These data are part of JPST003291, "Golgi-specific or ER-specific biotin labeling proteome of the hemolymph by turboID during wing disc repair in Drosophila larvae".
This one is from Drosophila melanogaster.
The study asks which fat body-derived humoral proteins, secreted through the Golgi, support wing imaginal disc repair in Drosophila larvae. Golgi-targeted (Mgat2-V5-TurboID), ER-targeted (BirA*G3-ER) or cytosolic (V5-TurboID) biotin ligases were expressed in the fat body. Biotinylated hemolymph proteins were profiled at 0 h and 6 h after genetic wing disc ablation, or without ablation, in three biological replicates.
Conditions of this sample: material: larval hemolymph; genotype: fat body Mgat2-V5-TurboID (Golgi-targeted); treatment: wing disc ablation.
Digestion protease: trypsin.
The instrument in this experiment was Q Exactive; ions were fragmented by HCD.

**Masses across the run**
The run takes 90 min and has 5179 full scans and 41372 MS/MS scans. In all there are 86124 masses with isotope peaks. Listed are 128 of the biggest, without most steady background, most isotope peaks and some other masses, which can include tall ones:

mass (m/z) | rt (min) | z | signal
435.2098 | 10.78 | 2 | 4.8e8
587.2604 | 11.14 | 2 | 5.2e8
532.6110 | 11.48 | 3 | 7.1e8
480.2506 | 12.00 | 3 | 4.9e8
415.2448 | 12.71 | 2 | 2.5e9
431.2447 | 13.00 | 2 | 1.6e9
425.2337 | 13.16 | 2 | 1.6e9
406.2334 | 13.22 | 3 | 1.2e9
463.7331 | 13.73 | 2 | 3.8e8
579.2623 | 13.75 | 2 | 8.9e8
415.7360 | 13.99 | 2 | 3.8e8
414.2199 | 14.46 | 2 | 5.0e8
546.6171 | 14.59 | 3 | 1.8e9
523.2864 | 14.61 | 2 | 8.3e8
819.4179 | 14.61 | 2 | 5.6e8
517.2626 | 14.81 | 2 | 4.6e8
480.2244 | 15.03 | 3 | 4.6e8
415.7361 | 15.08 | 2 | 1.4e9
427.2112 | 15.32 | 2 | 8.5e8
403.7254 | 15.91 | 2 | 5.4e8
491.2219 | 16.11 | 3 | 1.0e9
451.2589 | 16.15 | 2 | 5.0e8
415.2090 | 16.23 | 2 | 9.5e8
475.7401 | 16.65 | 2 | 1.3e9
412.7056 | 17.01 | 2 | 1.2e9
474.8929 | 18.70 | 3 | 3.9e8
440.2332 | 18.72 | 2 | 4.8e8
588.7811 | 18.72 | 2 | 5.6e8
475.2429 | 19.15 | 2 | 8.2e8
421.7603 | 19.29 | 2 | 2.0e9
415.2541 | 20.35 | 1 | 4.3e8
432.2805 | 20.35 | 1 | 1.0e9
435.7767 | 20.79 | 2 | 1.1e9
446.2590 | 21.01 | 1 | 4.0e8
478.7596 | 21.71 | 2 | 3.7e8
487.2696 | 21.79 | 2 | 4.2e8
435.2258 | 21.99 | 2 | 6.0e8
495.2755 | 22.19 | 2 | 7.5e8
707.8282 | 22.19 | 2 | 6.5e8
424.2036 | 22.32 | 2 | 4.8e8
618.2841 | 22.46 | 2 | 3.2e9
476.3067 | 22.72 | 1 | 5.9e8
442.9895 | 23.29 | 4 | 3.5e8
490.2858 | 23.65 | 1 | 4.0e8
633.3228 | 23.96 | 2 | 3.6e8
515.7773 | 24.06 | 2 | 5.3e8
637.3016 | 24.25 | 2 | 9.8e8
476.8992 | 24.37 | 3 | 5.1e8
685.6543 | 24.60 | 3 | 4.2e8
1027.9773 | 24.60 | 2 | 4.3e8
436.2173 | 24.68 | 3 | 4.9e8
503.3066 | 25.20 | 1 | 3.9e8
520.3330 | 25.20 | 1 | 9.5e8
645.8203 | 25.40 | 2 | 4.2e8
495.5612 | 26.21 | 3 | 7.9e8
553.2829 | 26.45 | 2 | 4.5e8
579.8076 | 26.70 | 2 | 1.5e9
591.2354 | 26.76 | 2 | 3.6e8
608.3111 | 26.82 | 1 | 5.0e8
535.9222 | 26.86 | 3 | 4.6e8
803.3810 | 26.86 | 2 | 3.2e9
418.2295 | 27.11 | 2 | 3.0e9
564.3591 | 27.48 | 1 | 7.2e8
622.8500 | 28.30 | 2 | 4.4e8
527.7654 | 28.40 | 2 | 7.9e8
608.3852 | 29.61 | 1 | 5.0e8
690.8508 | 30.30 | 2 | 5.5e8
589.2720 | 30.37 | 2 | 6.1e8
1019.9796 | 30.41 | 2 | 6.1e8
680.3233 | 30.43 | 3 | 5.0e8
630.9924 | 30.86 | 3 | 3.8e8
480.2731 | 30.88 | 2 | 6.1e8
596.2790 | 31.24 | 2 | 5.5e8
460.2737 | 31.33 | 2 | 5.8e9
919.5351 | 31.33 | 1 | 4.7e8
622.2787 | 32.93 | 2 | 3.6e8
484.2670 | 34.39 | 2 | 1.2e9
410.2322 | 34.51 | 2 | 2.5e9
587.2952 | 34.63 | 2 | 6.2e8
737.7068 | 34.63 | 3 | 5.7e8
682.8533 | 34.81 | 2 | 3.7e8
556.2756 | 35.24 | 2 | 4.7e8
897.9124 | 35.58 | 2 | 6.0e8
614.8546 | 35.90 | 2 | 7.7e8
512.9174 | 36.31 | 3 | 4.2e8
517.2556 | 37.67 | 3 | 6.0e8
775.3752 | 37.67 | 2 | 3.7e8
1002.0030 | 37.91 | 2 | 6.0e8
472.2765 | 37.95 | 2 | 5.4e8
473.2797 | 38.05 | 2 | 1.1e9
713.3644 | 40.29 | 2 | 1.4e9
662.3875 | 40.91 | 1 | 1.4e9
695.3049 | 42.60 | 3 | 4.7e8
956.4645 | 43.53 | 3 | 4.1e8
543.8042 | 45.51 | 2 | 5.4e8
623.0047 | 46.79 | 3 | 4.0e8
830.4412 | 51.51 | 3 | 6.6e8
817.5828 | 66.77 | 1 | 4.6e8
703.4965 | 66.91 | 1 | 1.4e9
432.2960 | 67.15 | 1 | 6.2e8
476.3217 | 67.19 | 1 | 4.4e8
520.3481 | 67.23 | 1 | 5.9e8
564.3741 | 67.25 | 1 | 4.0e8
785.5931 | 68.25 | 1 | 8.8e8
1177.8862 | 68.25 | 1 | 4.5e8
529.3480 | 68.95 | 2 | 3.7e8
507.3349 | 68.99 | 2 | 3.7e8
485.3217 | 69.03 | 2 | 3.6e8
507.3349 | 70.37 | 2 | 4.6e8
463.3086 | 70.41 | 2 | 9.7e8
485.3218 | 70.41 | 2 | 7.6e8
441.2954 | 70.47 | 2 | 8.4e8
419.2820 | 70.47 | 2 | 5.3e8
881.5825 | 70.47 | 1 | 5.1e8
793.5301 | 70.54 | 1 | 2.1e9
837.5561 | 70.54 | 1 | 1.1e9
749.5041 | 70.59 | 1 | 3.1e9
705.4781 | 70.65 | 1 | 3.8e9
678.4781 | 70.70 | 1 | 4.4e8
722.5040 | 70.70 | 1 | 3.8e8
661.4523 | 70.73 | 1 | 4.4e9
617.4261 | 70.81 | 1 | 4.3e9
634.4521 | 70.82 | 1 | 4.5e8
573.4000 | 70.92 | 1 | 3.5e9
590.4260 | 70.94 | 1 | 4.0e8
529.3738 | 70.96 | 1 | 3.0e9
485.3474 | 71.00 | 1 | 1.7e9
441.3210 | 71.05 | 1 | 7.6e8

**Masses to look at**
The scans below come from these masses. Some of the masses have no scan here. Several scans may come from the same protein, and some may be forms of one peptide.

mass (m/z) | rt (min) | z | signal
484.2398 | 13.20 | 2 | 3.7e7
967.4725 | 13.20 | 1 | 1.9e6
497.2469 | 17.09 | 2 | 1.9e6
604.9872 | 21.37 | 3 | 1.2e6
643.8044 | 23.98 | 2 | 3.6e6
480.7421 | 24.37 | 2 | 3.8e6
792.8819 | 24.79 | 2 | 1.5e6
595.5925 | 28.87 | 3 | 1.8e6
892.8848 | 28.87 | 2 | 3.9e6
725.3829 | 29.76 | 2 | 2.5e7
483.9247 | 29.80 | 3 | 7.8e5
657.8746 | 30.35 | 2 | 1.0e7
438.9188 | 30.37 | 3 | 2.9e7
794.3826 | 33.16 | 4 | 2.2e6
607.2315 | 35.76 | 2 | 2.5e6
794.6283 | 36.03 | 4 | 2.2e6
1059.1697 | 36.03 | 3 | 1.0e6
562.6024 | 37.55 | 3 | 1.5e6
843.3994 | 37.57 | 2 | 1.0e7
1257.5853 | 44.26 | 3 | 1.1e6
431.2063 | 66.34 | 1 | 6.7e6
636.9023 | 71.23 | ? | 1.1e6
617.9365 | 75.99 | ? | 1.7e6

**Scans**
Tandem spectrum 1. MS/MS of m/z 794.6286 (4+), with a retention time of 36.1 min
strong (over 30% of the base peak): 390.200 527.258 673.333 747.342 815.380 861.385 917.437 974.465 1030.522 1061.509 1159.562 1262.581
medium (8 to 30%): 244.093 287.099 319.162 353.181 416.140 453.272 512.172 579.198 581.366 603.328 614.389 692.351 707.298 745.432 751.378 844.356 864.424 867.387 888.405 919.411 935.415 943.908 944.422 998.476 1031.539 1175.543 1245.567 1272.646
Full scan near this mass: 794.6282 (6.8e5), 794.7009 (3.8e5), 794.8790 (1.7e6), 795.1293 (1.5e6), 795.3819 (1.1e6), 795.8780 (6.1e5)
Peptide candidates: {"N[Deamidated]GNEYKPLIEIQDNNGISNSINGYHADGK": "probable, 90%", "NGN[Deamidated]EYKPLIEIQDNNGISNSINGYHADGK": "outside chance, 5%"}
Peak labels (top candidate):
244.093 int. NE
287.099 b3+
319.162 y3+
390.200 y4+
416.140 b4+
453.272 int. PLIE
527.258 y5+
579.198 b5+
692.351 b12-NH3++
707.298 b6+
747.342 y7+
844.356 y8-NH3+
861.385 y8+
888.405 y17++
917.437 b8+
943.908 y18-NH3++
974.465 y9+
1030.522 b9+
1061.509 y10+
1159.562 b10+
1175.543 y11+
1262.581 y12+
1272.646 b11+

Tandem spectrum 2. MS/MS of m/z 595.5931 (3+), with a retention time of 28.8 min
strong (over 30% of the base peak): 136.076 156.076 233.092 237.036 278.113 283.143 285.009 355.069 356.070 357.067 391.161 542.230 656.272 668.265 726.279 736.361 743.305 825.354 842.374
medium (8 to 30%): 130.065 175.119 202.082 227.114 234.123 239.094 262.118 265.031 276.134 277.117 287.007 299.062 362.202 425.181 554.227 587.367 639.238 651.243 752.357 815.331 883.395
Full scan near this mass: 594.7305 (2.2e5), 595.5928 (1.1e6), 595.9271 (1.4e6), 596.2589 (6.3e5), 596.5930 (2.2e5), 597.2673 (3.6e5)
Peptide candidates: {"YNFENFQVSNSNNAH": "secure, 99%"}
Peak labels:
136.076 imm(Y)
156.076 y1+
202.082 int. SN
227.114 y2+
234.123 int. NF-CO
262.118 int. NF
276.134 int. FQ
277.117 int. FE
278.113 b2+
391.161 int. NFE
425.181 b3+
542.230 y5+
554.227 b4+
651.243 b5-NH3+
656.272 y6+
668.265 b5+
726.279 y7-NH3+
743.305 y7+
815.331 b6+
825.354 y8-NH3+
842.374 y8+

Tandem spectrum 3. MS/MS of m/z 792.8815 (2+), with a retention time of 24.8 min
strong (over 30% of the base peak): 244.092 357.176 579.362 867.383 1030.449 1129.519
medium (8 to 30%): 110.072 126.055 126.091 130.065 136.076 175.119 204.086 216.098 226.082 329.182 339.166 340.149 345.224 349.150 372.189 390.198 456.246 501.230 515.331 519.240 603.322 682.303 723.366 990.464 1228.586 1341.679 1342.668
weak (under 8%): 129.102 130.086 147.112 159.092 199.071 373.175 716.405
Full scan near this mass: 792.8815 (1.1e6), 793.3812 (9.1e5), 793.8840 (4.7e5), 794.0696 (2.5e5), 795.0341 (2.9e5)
Peptide candidates: {"NELVVYGQYEQDK": "secure, 99%"}
Peak labels:
129.102 y1-H2O+
130.086 y1-NH3+
136.076 imm(Y)
147.112 y1+
216.098 a2+
226.082 b2-H2O+
244.092 b2+
329.182 a3+
339.166 b3-H2O+
340.149 b3-NH3+
349.150 int. YGQ
357.176 b3+
372.189 y3-H2O+
373.175 y3-NH3+
390.198 y3+
456.246 b4+
501.230 y4-H2O+
519.240 y4+
682.303 y5+
867.383 y7+
1030.449 y8+
1129.519 y9+
1228.586 y10+
1341.679 y11+

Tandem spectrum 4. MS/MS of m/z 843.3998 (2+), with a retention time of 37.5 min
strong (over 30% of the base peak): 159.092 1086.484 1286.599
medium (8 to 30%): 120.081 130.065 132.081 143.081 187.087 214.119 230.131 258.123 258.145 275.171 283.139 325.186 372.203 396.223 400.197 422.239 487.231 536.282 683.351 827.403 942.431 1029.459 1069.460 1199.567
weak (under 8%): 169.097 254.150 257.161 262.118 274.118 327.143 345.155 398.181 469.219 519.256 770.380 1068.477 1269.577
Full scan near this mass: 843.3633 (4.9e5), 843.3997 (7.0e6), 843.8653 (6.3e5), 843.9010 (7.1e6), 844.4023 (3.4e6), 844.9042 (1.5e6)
Peptide candidates: {"AAAWSIGSDGSFNFQK": "secure, 99%"}
Peak labels:
120.081 imm(F)
143.081 b2+
159.092 imm(W)
214.119 b3+
230.131 int. AW-CO
257.161 y2-H2O+
258.123 int. AW
258.145 y2-NH3+
262.118 int. FN
274.118 int. WS
275.171 y2+
327.143 int. AWS-H2O
345.155 int. AWS
372.203 a4+
400.197 b4+
422.239 y3+
469.219 b5-H2O+
487.231 b5+
519.256 y4-NH3+
536.282 y4+
683.351 y5+
770.380 y6+
827.403 y7+
942.431 y8+
1029.459 y9+
1068.477 y10-H2O+
1069.460 y10-NH3+
1086.484 y10+
1199.567 y11+
1269.577 y12-NH3+
1286.599 y12+

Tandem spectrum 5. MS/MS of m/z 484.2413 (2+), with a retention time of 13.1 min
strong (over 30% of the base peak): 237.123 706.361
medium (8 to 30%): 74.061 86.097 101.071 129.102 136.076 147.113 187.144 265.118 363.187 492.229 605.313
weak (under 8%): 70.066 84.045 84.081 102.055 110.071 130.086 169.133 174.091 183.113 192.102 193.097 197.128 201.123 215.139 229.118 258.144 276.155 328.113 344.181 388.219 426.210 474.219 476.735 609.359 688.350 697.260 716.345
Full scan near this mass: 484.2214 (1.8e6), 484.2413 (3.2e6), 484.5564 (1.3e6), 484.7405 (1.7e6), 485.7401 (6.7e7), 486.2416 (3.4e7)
Peptide candidates: {"LDYSTPGSK": "probable, 90%"}
Peak labels:
70.066 imm(P)
74.061 imm(T)
84.081 imm(K-NH3)
86.097 imm(L/I)
129.102 y1-H2O+
130.086 y1-NH3+
136.076 imm(Y)
147.113 y1+
201.123 a2+
229.118 b2+
388.219 y4+

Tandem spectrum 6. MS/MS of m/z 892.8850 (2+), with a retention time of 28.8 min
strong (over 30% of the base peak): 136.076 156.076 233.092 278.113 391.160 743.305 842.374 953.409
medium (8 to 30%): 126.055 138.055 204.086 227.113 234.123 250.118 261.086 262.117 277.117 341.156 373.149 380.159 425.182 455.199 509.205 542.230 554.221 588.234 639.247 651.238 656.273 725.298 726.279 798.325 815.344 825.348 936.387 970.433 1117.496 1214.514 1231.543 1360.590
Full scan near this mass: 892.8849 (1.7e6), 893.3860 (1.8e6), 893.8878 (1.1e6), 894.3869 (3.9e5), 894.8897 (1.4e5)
The same neutral mass as scan 2, at another charge and at about the same time. Shared peaks include scan 2's b3+, b4+, y1+, y2+, y5+, y6+, y7+ and y8+.
Peptide candidates: {"YNFENFQVSNSNNAH": "secure, 99%"}
Peak labels:
136.076 imm(Y)
156.076 y1+
227.113 y2+
234.123 int. NF-CO
250.118 a2+
261.086 b2-NH3+
262.117 int. NF
277.117 int. FE
278.113 b2+
341.156 y3+
373.149 int. NFE-H2O
391.160 int. NFE
425.182 b3+
455.199 y4+
542.230 y5+
554.221 b4+
639.247 y6-NH3+
651.238 b5-NH3+
656.273 y6+
725.298 y7-H2O+
726.279 y7-NH3+
743.305 y7+
825.348 y8-NH3+
842.374 y8+
953.409 y9-NH3+
970.433 y9+
1117.496 y10+
1214.514 y11-NH3+
1231.543 y11+
1360.590 y12+

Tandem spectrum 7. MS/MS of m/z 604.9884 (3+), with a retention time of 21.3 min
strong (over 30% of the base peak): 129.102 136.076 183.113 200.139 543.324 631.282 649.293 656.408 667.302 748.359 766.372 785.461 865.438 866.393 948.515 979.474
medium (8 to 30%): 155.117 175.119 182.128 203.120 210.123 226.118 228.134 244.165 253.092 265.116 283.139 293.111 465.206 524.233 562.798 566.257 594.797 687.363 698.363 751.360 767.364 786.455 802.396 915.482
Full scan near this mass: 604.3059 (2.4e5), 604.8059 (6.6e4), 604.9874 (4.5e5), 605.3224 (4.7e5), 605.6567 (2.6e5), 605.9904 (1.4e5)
Peptide candidates: {"[Delta:H(2)C(2)]-VSHDTTVVYELGNKPK": "favoured, 80%"}
Peak labels:
129.102 y1-H2O+
136.076 imm(Y)
244.165 y2+
253.092 int. HD
265.116 int. YE-CO
293.111 int. YE
465.206 b4+
543.324 y5+
566.257 b5+
649.293 b6-H2O+
656.408 y6+
667.302 b6+
748.359 b7-H2O+
766.372 b7+
865.438 b8+
948.515 y8+

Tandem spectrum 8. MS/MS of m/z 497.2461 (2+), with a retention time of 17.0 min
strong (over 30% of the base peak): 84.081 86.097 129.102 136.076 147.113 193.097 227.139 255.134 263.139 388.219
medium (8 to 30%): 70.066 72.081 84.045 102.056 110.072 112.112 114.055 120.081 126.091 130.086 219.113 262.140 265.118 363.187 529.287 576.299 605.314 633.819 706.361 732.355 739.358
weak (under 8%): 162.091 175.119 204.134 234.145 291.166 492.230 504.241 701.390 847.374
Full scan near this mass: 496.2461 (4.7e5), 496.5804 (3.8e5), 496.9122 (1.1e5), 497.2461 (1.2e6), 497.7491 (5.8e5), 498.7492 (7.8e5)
Compared with scan 5, this peptide measures about 26.01 Da heavier. The peaks in common include scan 5's y1+ and y4+. Moved by the same mass: scan 5's b2+ to 255.134.
Peptide candidates: {"[Delta:H(2)C(2)]-LDYSTPGSK": "probable, 85%"}
Peak labels:
70.066 imm(P)
84.081 imm(K-NH3)
86.097 imm(L/I)
112.112 a1+
129.102 y1-H2O+
130.086 y1-NH3+
136.076 imm(Y)
147.113 y1+
227.139 a2+
234.145 y2+
255.134 b2+
291.166 y3+
388.219 y4+
576.299 y6+
739.358 y7+
847.374 b8+

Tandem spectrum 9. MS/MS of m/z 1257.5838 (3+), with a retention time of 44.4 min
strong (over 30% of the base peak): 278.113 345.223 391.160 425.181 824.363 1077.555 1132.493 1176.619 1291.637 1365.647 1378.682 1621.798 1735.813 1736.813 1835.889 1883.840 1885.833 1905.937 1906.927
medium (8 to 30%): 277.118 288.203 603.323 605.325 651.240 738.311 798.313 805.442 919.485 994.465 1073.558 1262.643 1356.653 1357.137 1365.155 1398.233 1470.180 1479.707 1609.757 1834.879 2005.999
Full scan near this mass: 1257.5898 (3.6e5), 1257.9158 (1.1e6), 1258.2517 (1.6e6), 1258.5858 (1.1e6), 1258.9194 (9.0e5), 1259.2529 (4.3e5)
Peptide candidates: {"YNFENFQVSNSNNAHVAVNGWSDVGTNSLTSELR": "probable, 90%"}
Peak labels:
277.118 int. FE
278.113 b2+
288.203 y2+
391.160 int. NFE
425.181 b3+
605.325 y5+
651.240 b5-NH3+
798.313 b6-NH3+
805.442 y7+
919.485 y8+
1077.555 y10+
1176.619 y11+
1291.637 y12+
1365.155 y26++
1365.647 y26++ 13C
1378.682 y13+
1470.180 y28-NH3++
1621.798 y15+
1735.813 y16+
1834.879 y17+
1835.889 y17+ 13C
1905.937 y18+
1906.927 y18+ 13C

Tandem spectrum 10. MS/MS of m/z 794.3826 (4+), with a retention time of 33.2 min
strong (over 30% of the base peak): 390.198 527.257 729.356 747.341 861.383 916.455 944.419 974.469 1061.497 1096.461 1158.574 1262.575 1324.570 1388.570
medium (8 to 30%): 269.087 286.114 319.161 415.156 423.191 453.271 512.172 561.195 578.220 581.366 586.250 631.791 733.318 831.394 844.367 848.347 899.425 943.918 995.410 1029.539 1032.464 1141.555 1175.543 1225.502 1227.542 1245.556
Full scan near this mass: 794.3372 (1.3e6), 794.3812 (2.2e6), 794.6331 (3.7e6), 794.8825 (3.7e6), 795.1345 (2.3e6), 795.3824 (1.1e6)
Relative to scan 1, this peptide measures about 0.98 Da lighter. The peaks in common include scan 1's y4+, y5+, y7+, y8+, y9+, y10+, y11+ and y12+. Shifted by that mass: that scan's b3+ to 286.114, b4+ to 415.156, b5+ to 578.220, b8+ to 916.455, b9+ to 1029.539.
Peptide candidates: {"NGNEYKPLIEIQDNNGISNSINGYHADGK": "secure, 99%"}
Peak labels:
269.087 b3-NH3+
286.114 b3+
319.161 y3+
390.198 y4+
415.156 b4+
453.271 int. PLIE
527.257 y5+
561.195 b5-NH3+
578.220 b5+
631.791 y12++
747.341 y7+
861.383 y8+
899.425 b8-NH3+
916.455 b8+
943.918 y18-NH3++
944.419 y18-NH3++ 13C
974.469 y9+
1029.539 b9+
1061.497 y10+
1141.555 b10-NH3+
1158.574 b10+
1175.543 y11+
1245.556 y12-NH3+
1262.575 y12+
Likely interfering peptide: AQYETFDFYM[Oxidation]EK, charge 2, m/z 794.34; its peaks: y3+ 423.191, y4+ 586.250, y5+ 733.318, y6+ 848.347, y7+ 995.410, y8+ 1096.461, y9+ 1225.502, y10+ 1388.570

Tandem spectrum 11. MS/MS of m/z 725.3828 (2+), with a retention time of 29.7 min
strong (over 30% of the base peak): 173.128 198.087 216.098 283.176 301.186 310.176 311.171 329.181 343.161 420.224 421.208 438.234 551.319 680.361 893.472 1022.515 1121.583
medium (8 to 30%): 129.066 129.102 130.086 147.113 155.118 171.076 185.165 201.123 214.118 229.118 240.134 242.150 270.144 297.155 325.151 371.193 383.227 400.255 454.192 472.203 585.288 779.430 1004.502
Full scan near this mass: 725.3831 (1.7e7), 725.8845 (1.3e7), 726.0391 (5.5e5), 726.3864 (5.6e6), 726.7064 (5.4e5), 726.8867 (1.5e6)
Peptide candidates: {"AGSLVENVEIQYK": "secure, 99%"}
Peak labels:
129.066 b2+
129.102 y1-H2O+
130.086 y1-NH3+
147.113 y1+
173.128 int. SL-CO
198.087 b3-H2O+
201.123 int. SL
214.118 int. NV
216.098 b3+
229.118 int. VE
242.150 int. IQ
301.186 a4+
310.176 y2+
311.171 b4-H2O+
325.151 int. VEN-H2O
329.181 b4+
343.161 int. VEN
371.193 int. EIQ
420.224 y3-H2O+
421.208 y3-NH3+
438.234 y3+
472.203 int. ENVE
551.319 y4+
680.361 y5+
779.430 y6+
893.472 y7+
1004.502 y8-H2O+
1022.515 y8+
1121.583 y9+

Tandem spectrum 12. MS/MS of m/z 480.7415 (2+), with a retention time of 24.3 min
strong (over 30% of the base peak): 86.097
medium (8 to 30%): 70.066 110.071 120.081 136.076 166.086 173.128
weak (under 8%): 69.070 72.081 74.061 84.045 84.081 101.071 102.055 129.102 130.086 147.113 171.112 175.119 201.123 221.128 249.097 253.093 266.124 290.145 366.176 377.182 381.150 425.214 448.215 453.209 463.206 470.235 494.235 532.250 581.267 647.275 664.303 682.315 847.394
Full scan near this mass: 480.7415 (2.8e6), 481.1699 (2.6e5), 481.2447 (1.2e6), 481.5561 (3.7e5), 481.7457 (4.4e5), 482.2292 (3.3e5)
Peptide candidates: {"ISLDHQTF": "favoured, 75%"}
Peak labels:
74.061 imm(T)
84.045 imm(Q-NH3)
86.097 imm(L/I)
101.071 imm(Q)
110.071 imm(H)
120.081 imm(F)
166.086 y1+
173.128 a2+
201.123 b2+
253.093 int. DH
266.124 int. HQ
366.176 int. LDH
377.182 y3-H2O+
381.150 int. DHQ
453.209 int. SLDH
494.235 int. LDHQ
532.250 y4+
647.275 y5+
847.394 y7+

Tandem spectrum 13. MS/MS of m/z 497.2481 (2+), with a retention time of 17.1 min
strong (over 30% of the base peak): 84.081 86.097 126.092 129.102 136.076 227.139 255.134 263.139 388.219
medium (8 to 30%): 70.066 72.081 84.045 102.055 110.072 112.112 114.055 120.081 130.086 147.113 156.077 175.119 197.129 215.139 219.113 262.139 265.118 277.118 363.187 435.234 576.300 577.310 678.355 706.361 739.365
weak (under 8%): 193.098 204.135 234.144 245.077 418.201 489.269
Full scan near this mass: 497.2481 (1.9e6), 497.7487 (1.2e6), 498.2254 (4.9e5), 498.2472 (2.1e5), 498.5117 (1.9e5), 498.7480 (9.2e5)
The same precursor as scan 8 and at about the same time. Shared peaks include that scan's b2+, y1+, y2+, y4+, y6+ and y7+.
Peptide candidates: {"[Delta:H(2)C(2)]-LDYSTPGSK": "probable, 85%"}
Peak labels:
70.066 imm(P)
84.081 imm(K-NH3)
86.097 imm(L/I)
112.112 a1+
129.102 y1-H2O+
130.086 y1-NH3+
136.076 imm(Y)
147.113 y1+
227.139 a2+
234.144 y2+
255.134 b2+
388.219 y4+
418.201 b3+
489.269 y5+
576.300 y6+
739.365 y7+

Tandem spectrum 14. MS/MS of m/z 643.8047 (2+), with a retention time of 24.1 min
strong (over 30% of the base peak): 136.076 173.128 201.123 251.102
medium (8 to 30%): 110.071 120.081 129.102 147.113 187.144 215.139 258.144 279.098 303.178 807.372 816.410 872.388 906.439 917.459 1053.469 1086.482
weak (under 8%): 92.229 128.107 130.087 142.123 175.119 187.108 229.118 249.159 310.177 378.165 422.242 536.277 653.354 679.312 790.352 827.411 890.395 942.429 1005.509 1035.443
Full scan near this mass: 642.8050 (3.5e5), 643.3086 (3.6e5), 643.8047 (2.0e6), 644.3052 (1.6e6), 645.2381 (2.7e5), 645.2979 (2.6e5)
Against scan 4, the neutral mass is about 399.19 Da lighter. The peaks in common include that scan's y3+, y4+, y7+, y8+ and y10+.
Peptide candidates: {"SIGSDGSFNFQK": "secure, 99%"}
Peak labels:
120.081 imm(F)
129.102 y1-H2O+
130.087 y1-NH3+
147.113 y1+
173.128 a2+
201.123 b2+
258.144 b3+
422.242 y3+
536.277 y4+
827.411 y7+
942.429 y8+
1086.482 y10+

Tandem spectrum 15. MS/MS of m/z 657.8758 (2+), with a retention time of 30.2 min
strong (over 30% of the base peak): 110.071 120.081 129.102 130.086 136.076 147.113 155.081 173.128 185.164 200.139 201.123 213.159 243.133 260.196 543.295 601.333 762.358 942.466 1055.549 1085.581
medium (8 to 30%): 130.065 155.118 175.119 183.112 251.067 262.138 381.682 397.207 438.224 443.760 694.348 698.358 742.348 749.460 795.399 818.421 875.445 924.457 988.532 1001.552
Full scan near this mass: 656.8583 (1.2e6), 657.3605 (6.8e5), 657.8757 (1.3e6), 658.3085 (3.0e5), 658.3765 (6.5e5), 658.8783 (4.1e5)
Peptide candidates: {"ISLDHQTFLIK": "secure, 99%"}
Peak labels:
110.071 imm(H)
120.081 imm(F)
129.102 y1-H2O+
130.086 y1-NH3+
147.113 y1+
173.128 a2+
183.112 b2-H2O+
201.123 b2+
260.196 y2+
443.760 y7++
601.333 y10++
694.348 b6+
749.460 y6+
795.399 b7+
924.457 b8-H2O+
942.466 b8+
1055.549 b9+

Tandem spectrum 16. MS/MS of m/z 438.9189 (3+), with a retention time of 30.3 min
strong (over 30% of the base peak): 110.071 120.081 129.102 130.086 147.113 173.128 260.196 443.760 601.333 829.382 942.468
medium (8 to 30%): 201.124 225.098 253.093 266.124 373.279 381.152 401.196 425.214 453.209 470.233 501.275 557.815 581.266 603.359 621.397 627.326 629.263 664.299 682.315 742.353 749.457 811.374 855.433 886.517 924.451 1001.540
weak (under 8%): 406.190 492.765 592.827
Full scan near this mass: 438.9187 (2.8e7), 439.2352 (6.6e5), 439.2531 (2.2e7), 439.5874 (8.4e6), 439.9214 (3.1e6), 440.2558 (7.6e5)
Same neutral mass as scan 15, at another charge and at about the same time. The peaks in common include scan 15's b2+, b8+, y1+, y2+, y6+, y7++ and y10++.
Peptide candidates: {"ISLDHQTFLIK": "secure, 99%"}
Peak labels:
110.071 imm(H)
120.081 imm(F)
129.102 y1-H2O+
130.086 y1-NH3+
147.113 y1+
173.128 a2+
201.124 b2+
225.098 int. DH-CO
253.093 int. DH
260.196 y2+
266.124 int. HQ
373.279 y3+
381.152 int. DHQ
443.760 y7++
453.209 int. SLDH
492.765 y8-NH3++
501.275 y8++
557.815 y9++
601.333 y10++
621.397 y5+
749.457 y6+
886.517 y7+
924.451 b8-H2O+
942.468 b8+
1001.540 y8+

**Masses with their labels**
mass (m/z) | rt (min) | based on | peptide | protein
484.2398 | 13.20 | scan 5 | LDYSTPGSK | apolpp
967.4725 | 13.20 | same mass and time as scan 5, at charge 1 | LDYSTPGSK | apolpp
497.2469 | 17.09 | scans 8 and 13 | [Delta:H(2)C(2)]-LDYSTPGSK | apolpp
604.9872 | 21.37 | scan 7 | [Delta:H(2)C(2)]-VSHDTTVVYELGNKPK (uncertain) | apolpp, if the peptide is right
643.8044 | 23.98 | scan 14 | SIGSDGSFNFQK | apolpp
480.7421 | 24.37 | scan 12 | ISLDHQTF (uncertain) | apolpp, if the peptide is right
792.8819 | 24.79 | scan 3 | NELVVYGQYEQDK | apolpp
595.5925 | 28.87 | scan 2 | YNFENFQVSNSNNAH | apolpp
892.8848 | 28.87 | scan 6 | YNFENFQVSNSNNAH | apolpp
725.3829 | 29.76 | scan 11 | AGSLVENVEIQYK | apolpp
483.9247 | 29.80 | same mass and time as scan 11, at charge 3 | AGSLVENVEIQYK | apolpp
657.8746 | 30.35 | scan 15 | ISLDHQTFLIK | apolpp
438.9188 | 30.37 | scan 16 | ISLDHQTFLIK | apolpp
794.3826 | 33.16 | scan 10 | NGNEYKPLIEIQDNNGISNSINGYHADGK | apolpp
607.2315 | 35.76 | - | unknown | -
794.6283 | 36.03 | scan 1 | N[Deamidated]GNEYKPLIEIQDNNGISNSINGYHADGK (site uncertain) | apolpp
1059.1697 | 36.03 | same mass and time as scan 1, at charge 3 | N[Deamidated]GNEYKPLIEIQDNNGISNSINGYHADGK (site uncertain) | apolpp
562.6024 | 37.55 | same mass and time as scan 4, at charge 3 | AAAWSIGSDGSFNFQK | apolpp
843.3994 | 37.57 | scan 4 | AAAWSIGSDGSFNFQK | apolpp
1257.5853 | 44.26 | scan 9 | YNFENFQVSNSNNAHVAVNGWSDVGTNSLTSELR | apolpp
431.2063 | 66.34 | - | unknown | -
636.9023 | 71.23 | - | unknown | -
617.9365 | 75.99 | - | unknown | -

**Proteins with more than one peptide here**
- Scans 1, 2, 3, 4, 5, 6, 8, 9, 10, 11, 13, 14, 15 and 16: 9 peptides of Apolipophorins (apolpp, Q9V496). These scans cover residues 1012-1020, 1061-1073, 1085-1113, 1126-1170, 1217-1232 and 1241-1253 of its 3351 residues. Scans 7 and 12 may belong here too.